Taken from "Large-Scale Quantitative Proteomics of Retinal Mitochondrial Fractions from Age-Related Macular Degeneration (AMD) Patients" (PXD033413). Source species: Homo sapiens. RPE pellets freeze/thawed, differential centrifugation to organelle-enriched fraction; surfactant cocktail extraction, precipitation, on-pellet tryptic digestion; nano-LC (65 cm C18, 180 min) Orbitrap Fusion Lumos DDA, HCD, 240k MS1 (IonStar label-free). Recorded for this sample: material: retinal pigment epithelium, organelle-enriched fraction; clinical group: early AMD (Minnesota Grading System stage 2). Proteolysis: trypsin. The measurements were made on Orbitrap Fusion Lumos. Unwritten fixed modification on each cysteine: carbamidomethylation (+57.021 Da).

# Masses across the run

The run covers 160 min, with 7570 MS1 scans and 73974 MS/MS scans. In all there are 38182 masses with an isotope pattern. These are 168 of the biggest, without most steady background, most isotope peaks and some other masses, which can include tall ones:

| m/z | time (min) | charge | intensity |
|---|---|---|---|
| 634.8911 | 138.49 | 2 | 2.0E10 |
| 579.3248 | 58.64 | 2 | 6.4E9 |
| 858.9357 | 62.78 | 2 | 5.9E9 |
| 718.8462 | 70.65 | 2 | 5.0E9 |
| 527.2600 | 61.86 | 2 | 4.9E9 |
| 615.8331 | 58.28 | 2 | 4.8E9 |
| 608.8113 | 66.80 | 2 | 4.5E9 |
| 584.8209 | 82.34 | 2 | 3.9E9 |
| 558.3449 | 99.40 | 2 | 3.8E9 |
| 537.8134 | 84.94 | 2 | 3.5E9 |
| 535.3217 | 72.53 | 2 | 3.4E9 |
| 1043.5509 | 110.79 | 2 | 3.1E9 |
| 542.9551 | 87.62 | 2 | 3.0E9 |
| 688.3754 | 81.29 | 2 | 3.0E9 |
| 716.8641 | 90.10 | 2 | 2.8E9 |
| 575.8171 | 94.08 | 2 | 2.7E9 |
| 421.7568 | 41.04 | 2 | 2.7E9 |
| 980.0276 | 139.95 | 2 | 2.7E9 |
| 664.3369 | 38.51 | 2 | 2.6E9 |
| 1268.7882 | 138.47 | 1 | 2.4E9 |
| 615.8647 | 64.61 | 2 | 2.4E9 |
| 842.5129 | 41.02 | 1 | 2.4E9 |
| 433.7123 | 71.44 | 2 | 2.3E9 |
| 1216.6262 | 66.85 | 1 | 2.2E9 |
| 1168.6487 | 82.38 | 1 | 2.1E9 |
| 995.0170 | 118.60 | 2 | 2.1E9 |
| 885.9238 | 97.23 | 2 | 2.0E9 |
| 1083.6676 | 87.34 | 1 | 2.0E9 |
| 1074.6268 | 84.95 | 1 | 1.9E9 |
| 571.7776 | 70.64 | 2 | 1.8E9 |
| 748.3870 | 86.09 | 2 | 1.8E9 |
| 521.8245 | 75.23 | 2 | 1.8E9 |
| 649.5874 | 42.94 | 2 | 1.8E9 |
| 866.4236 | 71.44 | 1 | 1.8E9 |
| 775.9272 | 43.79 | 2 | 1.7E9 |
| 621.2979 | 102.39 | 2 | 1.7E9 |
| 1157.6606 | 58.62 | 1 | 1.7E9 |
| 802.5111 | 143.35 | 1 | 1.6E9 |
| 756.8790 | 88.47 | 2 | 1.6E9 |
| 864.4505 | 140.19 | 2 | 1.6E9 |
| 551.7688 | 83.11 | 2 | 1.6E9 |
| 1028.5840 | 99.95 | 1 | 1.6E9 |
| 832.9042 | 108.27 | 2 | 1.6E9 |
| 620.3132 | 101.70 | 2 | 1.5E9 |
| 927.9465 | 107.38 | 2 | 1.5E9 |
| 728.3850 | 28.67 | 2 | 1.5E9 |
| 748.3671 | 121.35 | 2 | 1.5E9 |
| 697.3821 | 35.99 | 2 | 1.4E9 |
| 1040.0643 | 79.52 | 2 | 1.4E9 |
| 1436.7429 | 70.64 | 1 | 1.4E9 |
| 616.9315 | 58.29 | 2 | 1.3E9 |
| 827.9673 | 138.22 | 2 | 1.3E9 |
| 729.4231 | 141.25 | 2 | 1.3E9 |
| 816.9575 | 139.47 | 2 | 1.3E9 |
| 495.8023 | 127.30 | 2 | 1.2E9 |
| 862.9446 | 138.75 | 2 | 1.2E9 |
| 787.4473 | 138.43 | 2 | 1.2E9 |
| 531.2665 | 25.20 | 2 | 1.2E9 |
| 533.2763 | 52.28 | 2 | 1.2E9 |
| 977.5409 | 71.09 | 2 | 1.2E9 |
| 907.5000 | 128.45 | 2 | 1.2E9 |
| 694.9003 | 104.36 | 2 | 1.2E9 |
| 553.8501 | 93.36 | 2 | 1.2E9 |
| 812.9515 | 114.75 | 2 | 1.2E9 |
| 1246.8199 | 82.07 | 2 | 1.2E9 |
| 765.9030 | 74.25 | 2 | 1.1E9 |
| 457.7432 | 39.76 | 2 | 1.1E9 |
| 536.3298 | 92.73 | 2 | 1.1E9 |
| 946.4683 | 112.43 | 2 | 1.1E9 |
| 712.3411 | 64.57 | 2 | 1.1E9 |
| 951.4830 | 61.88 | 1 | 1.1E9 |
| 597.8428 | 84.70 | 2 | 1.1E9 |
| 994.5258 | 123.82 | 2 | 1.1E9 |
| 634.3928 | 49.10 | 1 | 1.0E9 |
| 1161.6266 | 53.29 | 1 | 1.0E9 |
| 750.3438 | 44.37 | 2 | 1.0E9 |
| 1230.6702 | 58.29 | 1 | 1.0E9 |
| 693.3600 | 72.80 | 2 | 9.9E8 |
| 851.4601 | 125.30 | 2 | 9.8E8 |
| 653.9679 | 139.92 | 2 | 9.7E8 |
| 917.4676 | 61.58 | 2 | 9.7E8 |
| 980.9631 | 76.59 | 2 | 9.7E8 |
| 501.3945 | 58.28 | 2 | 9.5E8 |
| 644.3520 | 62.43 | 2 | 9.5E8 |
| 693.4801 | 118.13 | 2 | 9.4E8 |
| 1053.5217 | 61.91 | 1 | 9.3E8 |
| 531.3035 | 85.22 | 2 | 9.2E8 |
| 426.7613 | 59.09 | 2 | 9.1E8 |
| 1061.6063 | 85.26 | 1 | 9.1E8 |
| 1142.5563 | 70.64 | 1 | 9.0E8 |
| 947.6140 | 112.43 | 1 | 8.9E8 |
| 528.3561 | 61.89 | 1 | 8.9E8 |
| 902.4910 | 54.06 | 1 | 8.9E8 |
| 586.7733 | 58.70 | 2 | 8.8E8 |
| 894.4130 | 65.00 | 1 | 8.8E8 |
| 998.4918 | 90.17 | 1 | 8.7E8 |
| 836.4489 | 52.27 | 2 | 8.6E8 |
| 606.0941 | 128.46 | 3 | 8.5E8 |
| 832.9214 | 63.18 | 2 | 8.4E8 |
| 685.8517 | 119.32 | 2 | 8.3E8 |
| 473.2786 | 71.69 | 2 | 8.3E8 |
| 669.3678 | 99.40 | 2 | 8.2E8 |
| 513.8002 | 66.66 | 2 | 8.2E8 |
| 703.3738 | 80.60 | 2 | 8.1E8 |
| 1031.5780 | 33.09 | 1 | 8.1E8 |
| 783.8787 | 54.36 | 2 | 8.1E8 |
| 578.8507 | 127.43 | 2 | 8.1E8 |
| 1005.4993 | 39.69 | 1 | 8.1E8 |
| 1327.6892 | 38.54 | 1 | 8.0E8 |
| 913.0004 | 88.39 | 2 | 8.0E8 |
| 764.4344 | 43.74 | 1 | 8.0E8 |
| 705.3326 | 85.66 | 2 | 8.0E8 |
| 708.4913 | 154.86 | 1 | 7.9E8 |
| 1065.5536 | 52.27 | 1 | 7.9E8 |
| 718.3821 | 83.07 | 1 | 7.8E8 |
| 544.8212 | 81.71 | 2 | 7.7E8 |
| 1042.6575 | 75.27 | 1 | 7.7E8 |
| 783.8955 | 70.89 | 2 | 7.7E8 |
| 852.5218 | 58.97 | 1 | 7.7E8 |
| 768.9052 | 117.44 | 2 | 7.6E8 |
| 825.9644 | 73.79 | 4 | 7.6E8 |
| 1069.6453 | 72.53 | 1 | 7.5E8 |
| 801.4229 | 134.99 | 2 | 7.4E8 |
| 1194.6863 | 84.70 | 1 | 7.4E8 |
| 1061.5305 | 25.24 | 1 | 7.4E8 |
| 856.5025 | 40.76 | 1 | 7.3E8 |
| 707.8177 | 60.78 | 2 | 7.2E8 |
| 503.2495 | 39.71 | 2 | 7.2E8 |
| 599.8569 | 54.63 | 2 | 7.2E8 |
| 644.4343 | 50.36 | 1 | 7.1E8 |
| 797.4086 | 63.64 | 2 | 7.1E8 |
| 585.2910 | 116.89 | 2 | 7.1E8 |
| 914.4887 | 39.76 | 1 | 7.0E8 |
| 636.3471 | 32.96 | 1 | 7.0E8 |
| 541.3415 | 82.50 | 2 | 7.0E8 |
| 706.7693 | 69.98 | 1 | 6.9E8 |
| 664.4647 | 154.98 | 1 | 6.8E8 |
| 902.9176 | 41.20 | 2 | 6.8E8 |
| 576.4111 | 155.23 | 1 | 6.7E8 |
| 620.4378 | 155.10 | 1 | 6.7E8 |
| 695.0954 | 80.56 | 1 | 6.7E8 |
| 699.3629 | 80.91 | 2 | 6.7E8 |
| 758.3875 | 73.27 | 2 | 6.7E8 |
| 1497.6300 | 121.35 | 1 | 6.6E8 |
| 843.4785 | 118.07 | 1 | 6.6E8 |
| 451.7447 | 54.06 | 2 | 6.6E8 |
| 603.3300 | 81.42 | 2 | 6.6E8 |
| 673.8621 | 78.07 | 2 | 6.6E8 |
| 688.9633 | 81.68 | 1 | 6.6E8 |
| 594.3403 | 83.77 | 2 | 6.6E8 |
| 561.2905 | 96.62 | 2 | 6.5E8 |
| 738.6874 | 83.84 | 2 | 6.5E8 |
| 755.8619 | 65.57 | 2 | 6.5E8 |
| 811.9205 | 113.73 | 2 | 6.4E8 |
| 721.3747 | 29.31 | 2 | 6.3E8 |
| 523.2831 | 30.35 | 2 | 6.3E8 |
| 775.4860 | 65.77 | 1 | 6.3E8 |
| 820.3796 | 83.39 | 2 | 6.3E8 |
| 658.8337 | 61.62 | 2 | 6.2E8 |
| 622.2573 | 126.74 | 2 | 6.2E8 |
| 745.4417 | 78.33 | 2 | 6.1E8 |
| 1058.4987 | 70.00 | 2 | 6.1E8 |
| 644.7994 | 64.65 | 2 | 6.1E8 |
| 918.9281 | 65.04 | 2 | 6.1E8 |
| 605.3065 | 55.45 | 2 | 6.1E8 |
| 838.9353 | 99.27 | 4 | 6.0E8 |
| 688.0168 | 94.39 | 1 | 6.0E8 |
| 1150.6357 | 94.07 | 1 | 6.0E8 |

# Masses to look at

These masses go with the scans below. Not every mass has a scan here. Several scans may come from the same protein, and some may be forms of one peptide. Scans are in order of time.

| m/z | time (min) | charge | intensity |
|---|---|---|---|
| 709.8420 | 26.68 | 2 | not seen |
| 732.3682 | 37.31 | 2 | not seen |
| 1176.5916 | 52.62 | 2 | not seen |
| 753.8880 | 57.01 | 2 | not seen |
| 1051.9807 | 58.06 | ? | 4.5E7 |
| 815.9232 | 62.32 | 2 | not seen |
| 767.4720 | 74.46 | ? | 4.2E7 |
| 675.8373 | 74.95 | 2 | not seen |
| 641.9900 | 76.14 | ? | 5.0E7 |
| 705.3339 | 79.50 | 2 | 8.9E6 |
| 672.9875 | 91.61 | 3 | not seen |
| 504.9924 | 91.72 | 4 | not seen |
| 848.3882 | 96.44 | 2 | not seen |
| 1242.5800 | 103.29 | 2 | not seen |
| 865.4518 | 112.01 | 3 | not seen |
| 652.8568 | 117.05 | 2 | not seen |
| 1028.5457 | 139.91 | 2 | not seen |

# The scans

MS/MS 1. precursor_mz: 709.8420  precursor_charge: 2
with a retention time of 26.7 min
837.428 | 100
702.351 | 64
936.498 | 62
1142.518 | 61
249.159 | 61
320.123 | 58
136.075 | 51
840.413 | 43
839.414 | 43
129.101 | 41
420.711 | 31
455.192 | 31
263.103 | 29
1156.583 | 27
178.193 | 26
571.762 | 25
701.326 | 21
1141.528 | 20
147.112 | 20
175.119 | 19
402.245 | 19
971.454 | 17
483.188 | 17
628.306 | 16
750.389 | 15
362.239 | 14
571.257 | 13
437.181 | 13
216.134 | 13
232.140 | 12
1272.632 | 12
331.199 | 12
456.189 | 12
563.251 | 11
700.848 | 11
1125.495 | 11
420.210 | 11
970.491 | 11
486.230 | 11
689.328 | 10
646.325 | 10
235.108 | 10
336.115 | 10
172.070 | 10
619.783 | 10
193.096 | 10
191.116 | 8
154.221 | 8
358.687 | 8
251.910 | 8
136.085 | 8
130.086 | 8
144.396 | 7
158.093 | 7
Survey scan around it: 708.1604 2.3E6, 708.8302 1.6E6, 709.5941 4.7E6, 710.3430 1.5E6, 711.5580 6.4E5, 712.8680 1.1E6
Best hit: FDGYVSESATSKK (99%)
Source protein: Long-chain fatty acid transport protein 1 (SLC27A1, Q6PCB7)
Assigned peaks: 129.101 (y1-H2O+), 130.086 (y1-NH3+), 136.075 (immonium Y), 147.112 (y1+), 235.108 (a2+), 263.103 (b2+), 320.123 (b3+), 336.115 (int DGY), 362.239 (y3+), 455.192 (a4+), 483.188 (b4+), 701.326 (precursor-NH3++), 750.389 (y7+), 837.428 (y8+), 936.498 (y9+), 1156.583 (y11+)

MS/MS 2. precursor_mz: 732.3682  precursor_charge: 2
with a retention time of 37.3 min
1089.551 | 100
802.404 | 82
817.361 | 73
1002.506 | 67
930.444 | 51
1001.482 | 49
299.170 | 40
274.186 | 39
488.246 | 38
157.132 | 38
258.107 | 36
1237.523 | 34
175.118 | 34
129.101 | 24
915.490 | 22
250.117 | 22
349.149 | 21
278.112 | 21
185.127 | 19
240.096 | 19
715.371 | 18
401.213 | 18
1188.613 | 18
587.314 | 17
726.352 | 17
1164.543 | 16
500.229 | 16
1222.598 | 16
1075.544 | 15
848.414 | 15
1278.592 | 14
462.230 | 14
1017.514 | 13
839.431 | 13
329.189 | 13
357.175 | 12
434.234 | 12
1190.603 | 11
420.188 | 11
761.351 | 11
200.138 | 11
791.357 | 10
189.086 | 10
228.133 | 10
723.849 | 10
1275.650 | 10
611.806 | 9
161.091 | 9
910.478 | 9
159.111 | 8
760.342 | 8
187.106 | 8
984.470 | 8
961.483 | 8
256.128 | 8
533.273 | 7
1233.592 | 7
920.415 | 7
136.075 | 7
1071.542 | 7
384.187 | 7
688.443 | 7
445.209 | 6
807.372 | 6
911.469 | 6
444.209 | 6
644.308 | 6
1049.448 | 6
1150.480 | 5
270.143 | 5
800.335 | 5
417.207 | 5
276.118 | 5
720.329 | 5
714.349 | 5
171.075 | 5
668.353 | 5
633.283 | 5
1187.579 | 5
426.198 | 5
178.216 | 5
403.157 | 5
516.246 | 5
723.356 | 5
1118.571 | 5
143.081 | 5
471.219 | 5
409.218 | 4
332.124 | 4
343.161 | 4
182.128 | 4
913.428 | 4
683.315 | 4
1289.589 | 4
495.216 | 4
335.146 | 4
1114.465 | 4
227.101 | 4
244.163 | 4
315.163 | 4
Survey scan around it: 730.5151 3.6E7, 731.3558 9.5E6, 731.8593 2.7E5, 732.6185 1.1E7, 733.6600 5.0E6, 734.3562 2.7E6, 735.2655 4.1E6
Best hit: TSSVSSISQVSPER (99%)
Source protein: Phosphatidylinositol 4-kinase alpha (PI4KA, P42356)
Assigned peaks: 161.091 (a2+), 171.075 (b2-H2O+), 175.118 (y1+), 189.086 (b2+), 258.107 (b3-H2O+), 276.118 (b3+), 315.163 (int SQV), 357.175 (b4-H2O+), 384.187 (y3-NH3+), 401.213 (y3+), 444.209 (b5-H2O+), 471.219 (y4-NH3+), 488.246 (y4+), 587.314 (y5+), 715.371 (y6+), 723.849 (precursor-NH3++), 802.404 (y7+), 915.490 (y8+), 1071.542 (y10-H2O+), 1089.551 (y10+), 1188.613 (y11+), 1275.650 (y12+)

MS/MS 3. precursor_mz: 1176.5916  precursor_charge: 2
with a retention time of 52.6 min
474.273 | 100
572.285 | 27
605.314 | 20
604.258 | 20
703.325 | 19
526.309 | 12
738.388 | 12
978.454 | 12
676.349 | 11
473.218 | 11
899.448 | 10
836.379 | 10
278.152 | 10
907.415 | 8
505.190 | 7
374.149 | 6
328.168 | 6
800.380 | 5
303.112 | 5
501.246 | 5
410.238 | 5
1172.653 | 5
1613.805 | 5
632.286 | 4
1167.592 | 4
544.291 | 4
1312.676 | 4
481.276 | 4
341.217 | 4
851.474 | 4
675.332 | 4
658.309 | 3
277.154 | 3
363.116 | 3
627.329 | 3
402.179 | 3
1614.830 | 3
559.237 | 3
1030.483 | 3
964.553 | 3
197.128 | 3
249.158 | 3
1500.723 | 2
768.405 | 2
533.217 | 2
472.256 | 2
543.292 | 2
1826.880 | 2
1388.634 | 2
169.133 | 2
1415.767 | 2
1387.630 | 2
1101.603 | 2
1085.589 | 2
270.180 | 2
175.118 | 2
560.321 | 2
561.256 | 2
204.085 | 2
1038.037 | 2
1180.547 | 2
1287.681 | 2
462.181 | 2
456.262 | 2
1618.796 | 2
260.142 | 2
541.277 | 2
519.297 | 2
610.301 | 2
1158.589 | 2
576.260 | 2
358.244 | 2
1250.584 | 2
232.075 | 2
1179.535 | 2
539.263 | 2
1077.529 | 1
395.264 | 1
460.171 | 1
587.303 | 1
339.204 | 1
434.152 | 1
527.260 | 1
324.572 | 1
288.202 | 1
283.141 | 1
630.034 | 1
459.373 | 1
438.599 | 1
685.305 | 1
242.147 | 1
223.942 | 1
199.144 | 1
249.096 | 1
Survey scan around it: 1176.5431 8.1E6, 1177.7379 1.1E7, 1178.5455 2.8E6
Best hit: LYISQESDKDAHLIPDHTIR with an M+1 precursor (60%); else LYISQ[Deamidated]ESDKDAHLIPDHTIR (25%)
The 1 Da shift has two readings: isotope or deamidation.
Source protein: Phosphatidylinositol 4-kinase alpha (PI4KA, P42356)
Assigned peaks, taking the likeliest candidate: 175.118 (y1+), 249.158 (a2+), 277.154 (b2+), 288.202 (y2+), 526.309 (y4+), 738.388 (y6+), 851.474 (y7+), 964.553 (y8+), 1038.037 (y18++), 1101.603 (y9+), 1167.592 (precursor-NH3++), 1172.653 (y10+), 1179.535 (b10+), 1180.547 (b10+ isotope), 1250.584 (b11+), 1287.681 (y11+), 1387.630 (b12+), 1388.634 (b12+ isotope), 1415.767 (y12+), 1500.723 (b13+), 1613.805 (b14+)

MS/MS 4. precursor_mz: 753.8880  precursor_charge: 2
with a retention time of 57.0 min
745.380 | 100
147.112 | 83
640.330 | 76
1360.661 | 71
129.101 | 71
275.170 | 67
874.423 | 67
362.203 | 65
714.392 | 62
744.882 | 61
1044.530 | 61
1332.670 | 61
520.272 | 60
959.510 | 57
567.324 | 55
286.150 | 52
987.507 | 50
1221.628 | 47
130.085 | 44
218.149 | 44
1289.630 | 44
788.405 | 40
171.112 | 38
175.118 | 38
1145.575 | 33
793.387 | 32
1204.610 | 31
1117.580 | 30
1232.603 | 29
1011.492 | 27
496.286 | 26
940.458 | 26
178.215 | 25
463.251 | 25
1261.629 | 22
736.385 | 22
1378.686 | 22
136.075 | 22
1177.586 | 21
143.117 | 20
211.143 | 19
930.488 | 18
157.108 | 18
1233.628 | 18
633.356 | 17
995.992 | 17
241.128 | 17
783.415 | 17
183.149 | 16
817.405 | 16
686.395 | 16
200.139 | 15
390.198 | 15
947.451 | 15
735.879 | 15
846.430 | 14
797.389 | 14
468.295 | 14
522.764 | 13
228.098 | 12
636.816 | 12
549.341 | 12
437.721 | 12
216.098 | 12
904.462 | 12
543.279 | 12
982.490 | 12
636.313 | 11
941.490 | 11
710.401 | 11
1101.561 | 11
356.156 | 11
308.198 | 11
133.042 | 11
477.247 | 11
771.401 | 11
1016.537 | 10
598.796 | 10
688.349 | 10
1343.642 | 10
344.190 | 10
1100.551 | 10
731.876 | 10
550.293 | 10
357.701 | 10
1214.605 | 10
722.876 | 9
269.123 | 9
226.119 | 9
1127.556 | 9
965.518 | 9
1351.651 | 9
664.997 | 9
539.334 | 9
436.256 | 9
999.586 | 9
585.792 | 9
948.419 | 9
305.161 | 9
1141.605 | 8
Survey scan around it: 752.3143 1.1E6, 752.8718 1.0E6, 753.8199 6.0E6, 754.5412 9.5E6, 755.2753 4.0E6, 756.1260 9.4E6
Best hit: REPLAFCLGTSGAK (99%)
Source protein: Long-chain fatty acid transport protein 1 (SLC27A1, Q6PCB7)
Assigned peaks: 129.101 (y1-H2O+), 130.085 (y1-NH3+), 133.042 (immonium C(cam)), 143.117 (int LG-CO), 147.112 (y1+), 171.112 (int LG), 183.149 (int PL-CO), 200.139 (y2-H2O+), 211.143 (int PL), 216.098 (int SGA), 218.149 (y2+), 269.123 (b2-NH3+), 275.170 (y3+), 286.150 (b2+), 344.190 (y4-H2O+), 362.203 (y4+), 463.251 (y5+), 468.295 (a4+), 496.286 (b4+), 520.272 (y6+), 522.764 (b9++), 550.293 (b5-NH3+), 567.324 (b5+), 633.356 (y7+), 636.313 (b12-H2O++), 636.816 (b12-H2O++ isotope), 686.395 (a6+), 714.392 (b6+), 744.882 (precursor-H2O++), 745.380 (precursor-NH3++), 793.387 (y8+), 846.430 (a7+), 874.423 (b7+), 940.458 (y9+), 959.510 (a8+), 987.507 (b8+), 1011.492 (y10+), 1016.537 (a9+), 1044.530 (b9+), 1117.580 (a10+), 1127.556 (b10-H2O+), 1145.575 (b10+), 1204.610 (y12-NH3+), 1214.605 (b11-H2O+), 1221.628 (y12+), 1232.603 (b11+), 1261.629 (a12+), 1289.630 (b12+), 1332.670 (y13-H2O+), 1343.642 (b13-NH3+), 1360.661 (b13+)

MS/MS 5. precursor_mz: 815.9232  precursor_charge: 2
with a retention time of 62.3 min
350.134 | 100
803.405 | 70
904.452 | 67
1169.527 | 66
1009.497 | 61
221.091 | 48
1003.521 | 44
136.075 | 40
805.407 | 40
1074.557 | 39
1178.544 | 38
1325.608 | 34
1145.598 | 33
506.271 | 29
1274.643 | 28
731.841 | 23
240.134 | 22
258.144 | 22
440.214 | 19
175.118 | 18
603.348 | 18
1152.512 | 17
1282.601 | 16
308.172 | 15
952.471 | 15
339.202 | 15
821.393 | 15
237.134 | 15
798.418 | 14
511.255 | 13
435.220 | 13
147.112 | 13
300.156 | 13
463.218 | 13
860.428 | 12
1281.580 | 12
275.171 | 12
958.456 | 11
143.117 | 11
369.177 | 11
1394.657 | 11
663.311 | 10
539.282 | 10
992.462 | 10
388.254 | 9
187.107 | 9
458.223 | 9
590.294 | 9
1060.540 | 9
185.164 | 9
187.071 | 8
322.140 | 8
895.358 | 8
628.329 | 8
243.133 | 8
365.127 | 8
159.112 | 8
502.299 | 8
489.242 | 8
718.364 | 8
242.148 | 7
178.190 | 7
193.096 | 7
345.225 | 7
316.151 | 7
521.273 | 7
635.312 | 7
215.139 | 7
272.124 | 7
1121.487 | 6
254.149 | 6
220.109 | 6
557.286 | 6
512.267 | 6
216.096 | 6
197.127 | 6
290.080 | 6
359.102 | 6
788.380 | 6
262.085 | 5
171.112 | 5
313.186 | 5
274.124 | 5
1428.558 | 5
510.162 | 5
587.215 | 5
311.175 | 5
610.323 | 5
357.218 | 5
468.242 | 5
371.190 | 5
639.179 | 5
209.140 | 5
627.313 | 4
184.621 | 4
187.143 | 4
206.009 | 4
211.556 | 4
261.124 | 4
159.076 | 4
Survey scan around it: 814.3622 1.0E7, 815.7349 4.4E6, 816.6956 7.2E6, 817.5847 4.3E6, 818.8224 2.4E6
Best hit: AVSVEAAVTPAEPYAR (99%)
Source protein: Transmembrane protein 132A (TMEM132A, Q24JP5)
Assigned peaks: 136.075 (immonium Y), 143.117 (a2+), 171.112 (b2+), 175.118 (y1+), 240.134 (b3-H2O+), 242.148 (int AAV), 258.144 (b3+), 272.124 (int EAA), 300.156 (int VEA), 316.151 (int SVE), 339.202 (b4-H2O+), 357.218 (b4+), 371.190 (int VEAA), 468.242 (b5-H2O+), 489.242 (y4-NH3+), 506.271 (y4+), 539.282 (b6-H2O+), 557.286 (b6+), 610.323 (b7-H2O+), 628.329 (b7+), 635.312 (y5+), 803.405 (y7+), 904.452 (y8+), 1003.521 (y9+), 1074.557 (y10+), 1145.598 (y11+), 1274.643 (y12+)
Further peaks fit a co-eluting peptide: YGEICGFSDTNLQK [z=2] - 147.112 (y1+), 221.091 (b2+), 275.171 (y2+), 350.134 (b3+), 388.254 (y3+), 463.218 (b4+), 502.299 (y4+), 603.348 (y5+), 805.407 (y7+), 952.471 (y8+), 1009.497 (y9+), 1169.527 (y10+), 1282.601 (y11+)

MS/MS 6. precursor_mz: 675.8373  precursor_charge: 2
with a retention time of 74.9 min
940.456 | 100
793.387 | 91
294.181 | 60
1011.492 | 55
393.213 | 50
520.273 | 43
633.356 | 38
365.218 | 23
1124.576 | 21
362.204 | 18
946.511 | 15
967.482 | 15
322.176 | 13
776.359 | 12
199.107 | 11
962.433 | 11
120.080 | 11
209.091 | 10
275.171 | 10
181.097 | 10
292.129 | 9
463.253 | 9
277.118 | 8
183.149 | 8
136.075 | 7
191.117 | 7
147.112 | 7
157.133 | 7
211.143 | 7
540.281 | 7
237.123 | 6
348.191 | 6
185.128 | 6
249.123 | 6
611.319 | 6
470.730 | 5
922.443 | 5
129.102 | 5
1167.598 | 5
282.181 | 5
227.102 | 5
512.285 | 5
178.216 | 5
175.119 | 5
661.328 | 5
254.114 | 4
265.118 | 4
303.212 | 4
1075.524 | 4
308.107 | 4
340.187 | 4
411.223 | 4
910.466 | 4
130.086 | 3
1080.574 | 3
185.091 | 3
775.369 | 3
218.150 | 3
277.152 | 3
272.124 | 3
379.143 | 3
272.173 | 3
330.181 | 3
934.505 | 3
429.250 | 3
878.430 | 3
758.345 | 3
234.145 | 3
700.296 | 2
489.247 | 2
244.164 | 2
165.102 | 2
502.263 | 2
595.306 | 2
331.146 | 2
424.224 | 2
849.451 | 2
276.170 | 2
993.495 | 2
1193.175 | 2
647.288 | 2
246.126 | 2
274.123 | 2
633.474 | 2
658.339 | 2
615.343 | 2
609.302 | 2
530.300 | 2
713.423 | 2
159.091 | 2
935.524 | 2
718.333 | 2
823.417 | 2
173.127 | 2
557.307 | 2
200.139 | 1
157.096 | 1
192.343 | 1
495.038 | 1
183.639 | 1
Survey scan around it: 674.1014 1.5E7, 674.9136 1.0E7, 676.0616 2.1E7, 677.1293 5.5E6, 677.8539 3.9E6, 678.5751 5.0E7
Against scan 4, this peptide measures about 156.10 Da lighter. Recurring here: scan 4's y3+, y4+, y5+, y6+, y7+, y8+, y9+ and y10+. Shifted by that mass: that scan's b4+ to 340.187 (b3+ here), b5+ to 411.223 (b4+ here).
Best hit: EPLAFCLGTSGAK (99%)
Source protein: Long-chain fatty acid transport protein 1 (SLC27A1, Q6PCB7)
Assigned peaks: 120.080 (immonium F), 129.102 (y1-H2O+), 130.086 (y1-NH3+), 147.112 (y1+), 157.133 (int LA-CO), 183.149 (int PL-CO), 185.128 (int LA), 199.107 (a2+), 200.139 (y2-H2O+), 209.091 (b2-H2O+), 211.143 (int PL), 218.150 (y2+), 227.102 (b2+), 246.126 (int CL-CO), 274.123 (int CL), 275.171 (y3+), 282.181 (int PLA), 308.107 (int FC), 322.176 (b3-H2O+), 331.146 (int CLG), 340.187 (b3+), 362.204 (y4+), 379.143 (int AFC), 393.213 (b4-H2O+), 411.223 (b4+), 429.250 (int PLAF), 463.253 (y5+), 470.730 (y9++), 502.263 (y6-H2O+), 520.273 (y6+), 540.281 (b5-H2O+), 611.319 (y12++), 615.343 (y7-H2O+), 633.356 (y7+), 775.369 (y8-H2O+), 776.359 (y8-NH3+), 793.387 (y8+), 922.443 (y9-H2O+), 940.456 (y9+), 1011.492 (y10+), 1124.576 (y11+)
Further peaks fit a co-eluting peptide: SPSLGSDLTFATR [z=2] - 175.119 (y1+), 185.091 (b2+), 272.124 (b3+), 910.466 (y8+), 967.482 (y9+), 1080.574 (y10+), 1167.598 (y11+)

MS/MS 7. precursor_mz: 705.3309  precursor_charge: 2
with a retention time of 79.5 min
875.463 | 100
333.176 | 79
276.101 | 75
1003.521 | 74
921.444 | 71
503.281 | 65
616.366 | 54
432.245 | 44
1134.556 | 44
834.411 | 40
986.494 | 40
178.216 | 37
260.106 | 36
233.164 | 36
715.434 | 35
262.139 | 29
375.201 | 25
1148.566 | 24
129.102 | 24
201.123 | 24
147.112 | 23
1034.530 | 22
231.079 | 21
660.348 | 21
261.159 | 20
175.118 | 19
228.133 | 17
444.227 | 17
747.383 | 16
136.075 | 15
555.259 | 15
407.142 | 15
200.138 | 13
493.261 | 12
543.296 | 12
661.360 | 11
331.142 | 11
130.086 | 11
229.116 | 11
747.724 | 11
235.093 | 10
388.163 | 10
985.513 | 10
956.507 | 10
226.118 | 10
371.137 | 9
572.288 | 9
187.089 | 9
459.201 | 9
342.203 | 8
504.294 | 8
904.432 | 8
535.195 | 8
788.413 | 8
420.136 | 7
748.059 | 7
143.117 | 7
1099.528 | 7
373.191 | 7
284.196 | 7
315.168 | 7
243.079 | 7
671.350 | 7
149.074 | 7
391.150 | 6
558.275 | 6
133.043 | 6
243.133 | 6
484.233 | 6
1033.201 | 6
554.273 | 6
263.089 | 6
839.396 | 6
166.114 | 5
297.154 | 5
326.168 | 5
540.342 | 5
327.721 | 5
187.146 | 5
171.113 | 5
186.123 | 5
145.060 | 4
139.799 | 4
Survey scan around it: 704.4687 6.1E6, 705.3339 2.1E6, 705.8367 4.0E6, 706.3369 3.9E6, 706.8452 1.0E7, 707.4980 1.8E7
Best hit: SGMMQCVIAVADK (99%)
Source protein: Phosphatidylinositol 4-kinase alpha (PI4KA, P42356)
Assigned peaks: 129.102 (y1-H2O+), 130.086 (y1-NH3+), 133.043 (immonium C(cam)), 143.117 (int AV-CO), 145.060 (b2+), 147.112 (y1+), 171.113 (int AV), 235.093 (int MM-CO), 260.106 (int MQ), 262.139 (y2+), 263.089 (int MM), 276.101 (b3+), 284.196 (int VIA), 315.168 (y3-H2O+), 333.176 (y3+), 373.191 (int CVI), 388.163 (int QCV), 407.142 (b4+), 420.136 (int MQC), 432.245 (y4+), 444.227 (int CVIA), 493.261 (y9-H2O++), 503.281 (y5+), 535.195 (b5+), 616.366 (y6+), 715.434 (y7+), 875.463 (y8+), 985.513 (y9-H2O+), 986.494 (y9-NH3+), 1003.521 (y9+), 1134.556 (y10+)

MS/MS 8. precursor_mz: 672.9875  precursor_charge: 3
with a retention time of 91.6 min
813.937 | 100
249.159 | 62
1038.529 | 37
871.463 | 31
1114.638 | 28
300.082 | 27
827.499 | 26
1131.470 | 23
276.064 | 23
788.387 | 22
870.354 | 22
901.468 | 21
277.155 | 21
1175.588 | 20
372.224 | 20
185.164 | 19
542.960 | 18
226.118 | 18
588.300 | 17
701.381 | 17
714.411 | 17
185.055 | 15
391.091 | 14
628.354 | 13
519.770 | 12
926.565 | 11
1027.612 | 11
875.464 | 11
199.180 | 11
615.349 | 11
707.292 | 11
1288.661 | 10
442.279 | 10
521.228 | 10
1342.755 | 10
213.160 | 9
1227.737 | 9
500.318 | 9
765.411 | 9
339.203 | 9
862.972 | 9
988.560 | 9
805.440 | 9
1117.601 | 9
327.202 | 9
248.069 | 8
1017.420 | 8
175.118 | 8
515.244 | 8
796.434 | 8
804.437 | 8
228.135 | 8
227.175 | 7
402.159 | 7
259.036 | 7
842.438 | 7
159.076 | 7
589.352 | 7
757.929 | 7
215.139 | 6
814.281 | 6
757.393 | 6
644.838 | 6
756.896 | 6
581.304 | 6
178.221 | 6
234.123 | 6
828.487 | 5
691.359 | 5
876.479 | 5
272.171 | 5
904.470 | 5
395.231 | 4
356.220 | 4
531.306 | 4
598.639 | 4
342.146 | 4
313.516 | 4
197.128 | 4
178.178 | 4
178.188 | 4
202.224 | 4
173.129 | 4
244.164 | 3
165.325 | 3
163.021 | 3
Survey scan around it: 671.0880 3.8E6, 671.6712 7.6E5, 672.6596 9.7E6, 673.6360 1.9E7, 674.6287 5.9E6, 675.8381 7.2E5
Best hit: DCDPQLLHHLCWGPLR (99%)
Source protein: Phosphatidylinositol 4-kinase alpha (PI4KA, P42356)
Assigned peaks: 175.118 (y1+), 248.069 (a2+), 276.064 (b2+), 339.203 (int PQL), 391.091 (b3+), 442.279 (y4+), 519.770 (y8++), 542.960 (y13+++), 581.304 (y14+++), 588.300 (y9++), 628.354 (y5+), 644.838 (y10++), 701.381 (y11++), 756.896 (y12-NH3++), 757.393 (y12-NH3++ isotope), 765.411 (y12++), 788.387 (y6+), 813.937 (y13++), 871.463 (y14++), 901.468 (y7+), 1038.529 (y8+), 1175.588 (y9+), 1288.661 (y10+)
Further peaks fit a co-eluting peptide: YIINTADISTVIVDKPQK [z=3] - 277.155 (b2+), 372.224 (y3+), 500.318 (y4+), 615.349 (y5+), 714.411 (y6+), 827.499 (y7+), 926.565 (y8+), 1027.612 (y9+), 1114.638 (y10+), 1227.737 (y11+), 1342.755 (y12+)

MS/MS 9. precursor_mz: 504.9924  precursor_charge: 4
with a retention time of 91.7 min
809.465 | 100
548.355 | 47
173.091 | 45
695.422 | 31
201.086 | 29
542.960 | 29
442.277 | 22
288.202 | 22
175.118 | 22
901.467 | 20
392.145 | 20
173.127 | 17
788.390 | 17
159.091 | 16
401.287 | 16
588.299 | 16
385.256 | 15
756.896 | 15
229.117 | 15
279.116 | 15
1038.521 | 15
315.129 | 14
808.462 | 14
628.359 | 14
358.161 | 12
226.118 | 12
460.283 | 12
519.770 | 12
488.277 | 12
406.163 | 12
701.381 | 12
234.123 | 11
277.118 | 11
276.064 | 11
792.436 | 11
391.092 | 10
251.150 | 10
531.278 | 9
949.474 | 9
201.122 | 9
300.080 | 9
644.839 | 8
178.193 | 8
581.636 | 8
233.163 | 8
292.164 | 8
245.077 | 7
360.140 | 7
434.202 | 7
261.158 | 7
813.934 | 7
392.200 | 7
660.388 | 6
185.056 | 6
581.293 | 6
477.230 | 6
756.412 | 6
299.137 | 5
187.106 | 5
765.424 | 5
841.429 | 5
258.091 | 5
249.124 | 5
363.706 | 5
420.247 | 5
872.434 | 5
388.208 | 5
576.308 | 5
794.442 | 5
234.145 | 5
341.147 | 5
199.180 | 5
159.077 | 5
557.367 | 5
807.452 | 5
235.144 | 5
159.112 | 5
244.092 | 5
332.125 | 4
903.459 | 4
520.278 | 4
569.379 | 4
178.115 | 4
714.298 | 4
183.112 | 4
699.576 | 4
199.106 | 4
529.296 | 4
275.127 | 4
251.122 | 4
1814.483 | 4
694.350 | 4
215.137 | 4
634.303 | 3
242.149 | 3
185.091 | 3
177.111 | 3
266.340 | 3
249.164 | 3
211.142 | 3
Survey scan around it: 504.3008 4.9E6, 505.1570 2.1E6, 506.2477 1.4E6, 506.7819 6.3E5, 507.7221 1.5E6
Same neutral mass as scan 8, at another charge and at about the same time. Shared peaks include that scan's y8++, y9++, y10++, y11++, y12++, y13++, y13+++ and y14+++.
Best hit: DCDPQLLHHLCWGPLR (99%)
Source protein: Phosphatidylinositol 4-kinase alpha (PI4KA, P42356)
Assigned peaks: 159.091 (immonium W), 175.118 (y1+), 276.064 (b2+), 288.202 (y2+), 341.147 (int DPQ), 385.256 (y3+), 388.208 (int LHH), 391.092 (b3+), 442.277 (y4+), 519.770 (y8++), 542.960 (y13+++), 581.293 (y14+++), 588.299 (y9++), 628.359 (y5+), 644.839 (y10++), 701.381 (y11++), 756.896 (y12-NH3++), 765.424 (y12++), 788.390 (y6+), 813.934 (y13++), 901.467 (y7+), 1038.521 (y8+)
Further peaks fit a co-eluting peptide: AENFFILR [z=2] - 201.086 (b2+), 315.129 (b3+), 401.287 (y3+), 548.355 (y4+), 695.422 (y5+), 809.465 (y6+)

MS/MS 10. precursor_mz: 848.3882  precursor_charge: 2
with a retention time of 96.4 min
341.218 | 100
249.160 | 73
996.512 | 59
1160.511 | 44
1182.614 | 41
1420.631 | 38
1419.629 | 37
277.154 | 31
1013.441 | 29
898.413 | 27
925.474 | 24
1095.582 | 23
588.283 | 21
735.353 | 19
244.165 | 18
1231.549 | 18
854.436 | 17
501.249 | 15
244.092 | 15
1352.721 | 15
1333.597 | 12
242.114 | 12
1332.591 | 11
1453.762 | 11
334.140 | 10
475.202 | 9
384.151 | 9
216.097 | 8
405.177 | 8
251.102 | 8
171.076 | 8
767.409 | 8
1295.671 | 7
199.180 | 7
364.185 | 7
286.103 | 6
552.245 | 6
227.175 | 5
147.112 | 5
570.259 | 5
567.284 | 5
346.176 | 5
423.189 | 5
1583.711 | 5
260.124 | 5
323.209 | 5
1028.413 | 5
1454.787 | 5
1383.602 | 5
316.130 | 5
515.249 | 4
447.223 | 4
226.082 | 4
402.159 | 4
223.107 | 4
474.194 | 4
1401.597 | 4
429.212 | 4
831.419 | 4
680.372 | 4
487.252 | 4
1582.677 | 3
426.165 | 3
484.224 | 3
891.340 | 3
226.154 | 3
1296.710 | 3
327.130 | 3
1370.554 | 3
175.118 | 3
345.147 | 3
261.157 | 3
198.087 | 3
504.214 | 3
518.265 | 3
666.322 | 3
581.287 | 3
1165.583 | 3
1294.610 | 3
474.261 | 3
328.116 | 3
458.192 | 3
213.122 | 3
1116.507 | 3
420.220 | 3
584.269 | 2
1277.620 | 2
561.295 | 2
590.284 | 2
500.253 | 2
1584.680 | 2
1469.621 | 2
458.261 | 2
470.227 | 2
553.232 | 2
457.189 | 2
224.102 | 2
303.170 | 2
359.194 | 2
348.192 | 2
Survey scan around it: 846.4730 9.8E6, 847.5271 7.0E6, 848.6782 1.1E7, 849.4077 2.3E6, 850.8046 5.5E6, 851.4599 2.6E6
Best hit: IYSTAFDYFSCPPK (99%)
Source protein: Phosphatidylinositol 4-kinase alpha (PI4KA, P42356) (or a close relative)
Assigned peaks: 147.112 (y1+), 223.107 (int YS-CO), 226.154 (y2-H2O+), 242.114 (int STA-H2O), 244.165 (y2+), 249.160 (a2+), 251.102 (int YS), 260.124 (int STA), 277.154 (b2+), 323.209 (y3-H2O+), 334.140 (int AFD), 341.218 (y3+), 346.176 (b3-H2O+), 364.185 (b3+), 423.189 (int YSTA), 426.165 (int FDY), 447.223 (b4-H2O+), 484.224 (y4-NH3+), 501.249 (y4+), 518.265 (b5-H2O+), 588.283 (y5+), 735.353 (y6+), 898.413 (y7+), 1013.441 (y8+), 1160.511 (y9+), 1231.549 (y10+), 1332.591 (y11+), 1333.597 (y11+ isotope), 1401.597 (y12-H2O+), 1419.629 (y12+), 1420.631 (y12+ isotope), 1582.677 (y13+)
Further peaks fit a co-eluting peptide: NETGLSVAASSLFTSGR [z=2] - 175.118 (y1+), 244.092 (b2+), 402.159 (b4+), 420.220 (y4+), 515.249 (b5+), 567.284 (y5+), 680.372 (y6+), 767.409 (y7+), 854.436 (y8+), 925.474 (y9+), 996.512 (y10+), 1095.582 (y11+), 1182.614 (y12+), 1352.721 (y14+), 1453.762 (y15+)

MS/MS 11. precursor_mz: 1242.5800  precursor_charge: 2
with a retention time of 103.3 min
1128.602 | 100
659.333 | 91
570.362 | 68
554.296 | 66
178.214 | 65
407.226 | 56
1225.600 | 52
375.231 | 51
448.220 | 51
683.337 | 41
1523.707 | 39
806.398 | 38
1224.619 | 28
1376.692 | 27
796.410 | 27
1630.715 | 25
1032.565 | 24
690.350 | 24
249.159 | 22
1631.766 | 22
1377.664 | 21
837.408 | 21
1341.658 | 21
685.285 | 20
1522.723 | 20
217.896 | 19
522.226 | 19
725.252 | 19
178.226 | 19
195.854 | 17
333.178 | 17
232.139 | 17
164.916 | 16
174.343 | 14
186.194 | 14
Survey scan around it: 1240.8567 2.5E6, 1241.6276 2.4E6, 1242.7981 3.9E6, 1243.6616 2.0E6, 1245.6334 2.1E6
Best hit: IYSTAFDYFSCPPKFPTQGEK with an M+1 precursor (90%)
Source protein: Phosphatidylinositol 4-kinase alpha (PI4KA, P42356) (or a close relative)
Assigned peaks: 249.159 (a2+), 333.178 (y3+), 659.333 (y6+), 683.337 (b6+), 806.398 (y7+), 1128.602 (y10+), 1522.723 (y13+)

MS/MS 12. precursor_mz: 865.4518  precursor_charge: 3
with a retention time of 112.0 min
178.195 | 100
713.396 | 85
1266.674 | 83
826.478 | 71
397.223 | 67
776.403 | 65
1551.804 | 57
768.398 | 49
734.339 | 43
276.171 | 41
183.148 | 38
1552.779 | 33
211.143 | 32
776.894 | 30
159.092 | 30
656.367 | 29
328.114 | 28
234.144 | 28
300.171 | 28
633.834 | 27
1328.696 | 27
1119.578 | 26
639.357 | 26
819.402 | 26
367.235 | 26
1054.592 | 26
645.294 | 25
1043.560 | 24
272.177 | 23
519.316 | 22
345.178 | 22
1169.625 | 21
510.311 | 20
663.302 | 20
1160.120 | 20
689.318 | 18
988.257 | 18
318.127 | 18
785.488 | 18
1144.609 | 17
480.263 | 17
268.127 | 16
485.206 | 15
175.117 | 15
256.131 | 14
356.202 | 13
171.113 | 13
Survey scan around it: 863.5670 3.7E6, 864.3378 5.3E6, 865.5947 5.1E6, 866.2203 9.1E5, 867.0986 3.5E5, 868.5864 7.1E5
Best hit: FKPLWIEEPTSPDDILGHATISK (90%)
Source protein: Mitochondrial enolase superfamily member 1 (ENOSF1, Q7L5Y1)
Assigned peaks: 159.092 (immonium W), 171.113 (int LG), 183.148 (int PL-CO), 211.143 (int PL), 234.144 (y2+), 272.177 (int LW-CO), 276.171 (b2+), 300.171 (int LW), 328.114 (int PDD), 356.202 (b3-NH3+), 397.223 (int PLW), 510.311 (int PLWI), 519.316 (y5+), 633.834 (y12++), 656.367 (y6+), 713.396 (y7+), 768.398 (int PLWIEE), 776.403 (y15++), 819.402 (b14-H2O++), 826.478 (y8+), 1043.560 (b8+), 1054.592 (y10+), 1169.625 (y11+), 1266.674 (y12+), 1328.696 (b11+), 1551.804 (y15+)

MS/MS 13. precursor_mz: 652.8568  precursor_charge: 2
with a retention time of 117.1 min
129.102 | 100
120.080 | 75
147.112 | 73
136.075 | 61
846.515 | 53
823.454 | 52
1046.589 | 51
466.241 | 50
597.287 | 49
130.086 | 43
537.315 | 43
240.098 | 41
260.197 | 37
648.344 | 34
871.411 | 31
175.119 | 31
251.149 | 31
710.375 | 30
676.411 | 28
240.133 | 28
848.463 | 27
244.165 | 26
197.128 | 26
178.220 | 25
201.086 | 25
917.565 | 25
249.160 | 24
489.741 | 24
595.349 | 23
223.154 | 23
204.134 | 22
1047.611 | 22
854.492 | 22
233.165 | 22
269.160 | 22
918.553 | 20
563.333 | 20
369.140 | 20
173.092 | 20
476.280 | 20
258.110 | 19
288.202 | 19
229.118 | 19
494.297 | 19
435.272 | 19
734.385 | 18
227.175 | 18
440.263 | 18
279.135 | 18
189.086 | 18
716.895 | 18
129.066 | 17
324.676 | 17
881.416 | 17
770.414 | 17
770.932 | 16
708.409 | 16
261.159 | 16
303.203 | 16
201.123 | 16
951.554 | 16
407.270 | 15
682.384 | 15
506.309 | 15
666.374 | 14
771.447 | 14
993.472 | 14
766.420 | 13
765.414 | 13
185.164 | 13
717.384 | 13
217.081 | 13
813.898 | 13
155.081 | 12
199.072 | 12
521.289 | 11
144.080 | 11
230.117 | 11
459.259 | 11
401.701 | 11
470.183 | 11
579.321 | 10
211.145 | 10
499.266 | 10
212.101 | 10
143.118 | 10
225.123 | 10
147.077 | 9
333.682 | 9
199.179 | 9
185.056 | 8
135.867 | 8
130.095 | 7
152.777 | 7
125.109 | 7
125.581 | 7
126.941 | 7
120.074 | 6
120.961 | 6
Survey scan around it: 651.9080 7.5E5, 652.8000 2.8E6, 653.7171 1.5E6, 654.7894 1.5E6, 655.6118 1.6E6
Best hit: [Gln->pyro-Glu]-QIEKDITSFLK (99%)
Source protein: Cytochrome P450 2U1 (CYP2U1, Q7Z449)
Assigned peaks: 120.080 (immonium F), 129.102 (y1-H2O+), 130.086 (y1-NH3+), 147.112 (y1+), 197.128 (a2+), 225.123 (b2+), 260.197 (y2+), 407.270 (y3+), 476.280 (y8++), 494.297 (y4+), 595.349 (y5+), 597.287 (b5+), 710.375 (b6+), 823.454 (y7+), 881.416 (b8-NH3+), 951.554 (y8+)
Further peaks fit a co-eluting peptide: EQEAGLLQFLR [z=2] - 175.119 (y1+), 258.110 (b2+), 288.202 (y2+), 435.272 (y3+), 563.333 (y4+), 676.411 (y5+), 917.565 (y8+)

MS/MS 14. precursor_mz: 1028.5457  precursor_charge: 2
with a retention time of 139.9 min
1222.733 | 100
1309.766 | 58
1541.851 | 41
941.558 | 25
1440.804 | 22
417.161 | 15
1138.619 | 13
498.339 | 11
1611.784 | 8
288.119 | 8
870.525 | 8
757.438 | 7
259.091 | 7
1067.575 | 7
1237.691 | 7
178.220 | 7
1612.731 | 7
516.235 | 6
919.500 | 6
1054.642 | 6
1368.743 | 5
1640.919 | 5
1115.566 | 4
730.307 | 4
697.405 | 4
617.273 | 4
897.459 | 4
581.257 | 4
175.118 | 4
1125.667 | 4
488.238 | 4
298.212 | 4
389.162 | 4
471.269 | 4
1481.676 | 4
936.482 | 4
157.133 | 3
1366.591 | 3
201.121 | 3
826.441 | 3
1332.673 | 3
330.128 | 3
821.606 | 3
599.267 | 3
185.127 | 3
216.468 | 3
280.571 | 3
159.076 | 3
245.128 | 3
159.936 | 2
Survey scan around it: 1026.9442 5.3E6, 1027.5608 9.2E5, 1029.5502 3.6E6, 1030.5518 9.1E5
Best hit: ALIFGGEMVAAVAEVSGHLGK (90%)
Source protein: Long-chain fatty acid transport protein 1 (SLC27A1, Q6PCB7)
Assigned peaks: 157.133 (a2+), 185.127 (b2+), 298.212 (b3+), 697.405 (y7+), 826.441 (y8+), 936.482 (y19++), 1067.575 (y11+), 1138.619 (y12+), 1237.691 (y13+), 1368.743 (y14+), 1611.784 (y17+)
Further peaks fit a co-eluting peptide: SAEEVTMSPAIAIMQPILR [z=2] - 159.076 (b2+), 175.118 (y1+), 288.119 (b3+), 417.161 (b4+), 498.339 (y4+), 617.273 (b6+), 757.438 (y6+), 870.525 (y7+), 941.558 (y8+), 1054.642 (y9+), 1222.733 (y11+), 1309.766 (y12+), 1440.804 (y13+), 1541.851 (y14+), 1640.919 (y15+)

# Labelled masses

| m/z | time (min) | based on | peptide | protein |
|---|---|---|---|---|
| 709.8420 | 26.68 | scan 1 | FDGYVSESATSKK | SLC27A1 |
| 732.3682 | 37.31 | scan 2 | TSSVSSISQVSPER | PI4KA |
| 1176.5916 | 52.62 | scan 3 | LYISQESDKDAHLIPDHTIR with an M+1 precursor (uncertain) | PI4KA |
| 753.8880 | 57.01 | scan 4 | REPLAFCLGTSGAK | SLC27A1 |
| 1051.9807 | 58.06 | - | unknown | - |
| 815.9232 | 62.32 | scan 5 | AVSVEAAVTPAEPYAR | TMEM132A |
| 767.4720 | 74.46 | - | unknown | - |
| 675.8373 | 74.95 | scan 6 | EPLAFCLGTSGAK | SLC27A1 |
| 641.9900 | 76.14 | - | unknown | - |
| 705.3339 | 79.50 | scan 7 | SGMMQCVIAVADK | PI4KA |
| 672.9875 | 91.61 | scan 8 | DCDPQLLHHLCWGPLR | PI4KA |
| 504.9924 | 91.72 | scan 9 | DCDPQLLHHLCWGPLR | PI4KA |
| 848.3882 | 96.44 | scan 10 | IYSTAFDYFSCPPK | PI4KA (or a close relative) |
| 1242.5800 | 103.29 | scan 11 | IYSTAFDYFSCPPKFPTQGEK with an M+1 precursor | PI4KA (or a close relative) |
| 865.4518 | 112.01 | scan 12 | FKPLWIEEPTSPDDILGHATISK | ENOSF1 |
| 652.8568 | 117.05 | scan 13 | [Gln->pyro-Glu]-QIEKDITSFLK | CYP2U1 |
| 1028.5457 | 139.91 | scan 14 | ALIFGGEMVAAVAEVSGHLGK | SLC27A1 |

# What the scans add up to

- Scans 1, 4, 6 and 14: 4 peptides of Long-chain fatty acid transport protein 1 (SLC27A1, Q6PCB7). These scans cover residues 164-198 and 463-475 of its 646 residues.
- Scans 2, 3, 7, 8, 9, 10 and 11: 6 peptides of Phosphatidylinositol 4-kinase alpha (PI4KA, P42356). These scans cover residues 255-268, 599-618, 930-942, 1205-1220 and 1378-1398 of its 2102 residues. 2 of the peptides could also come from a close relative.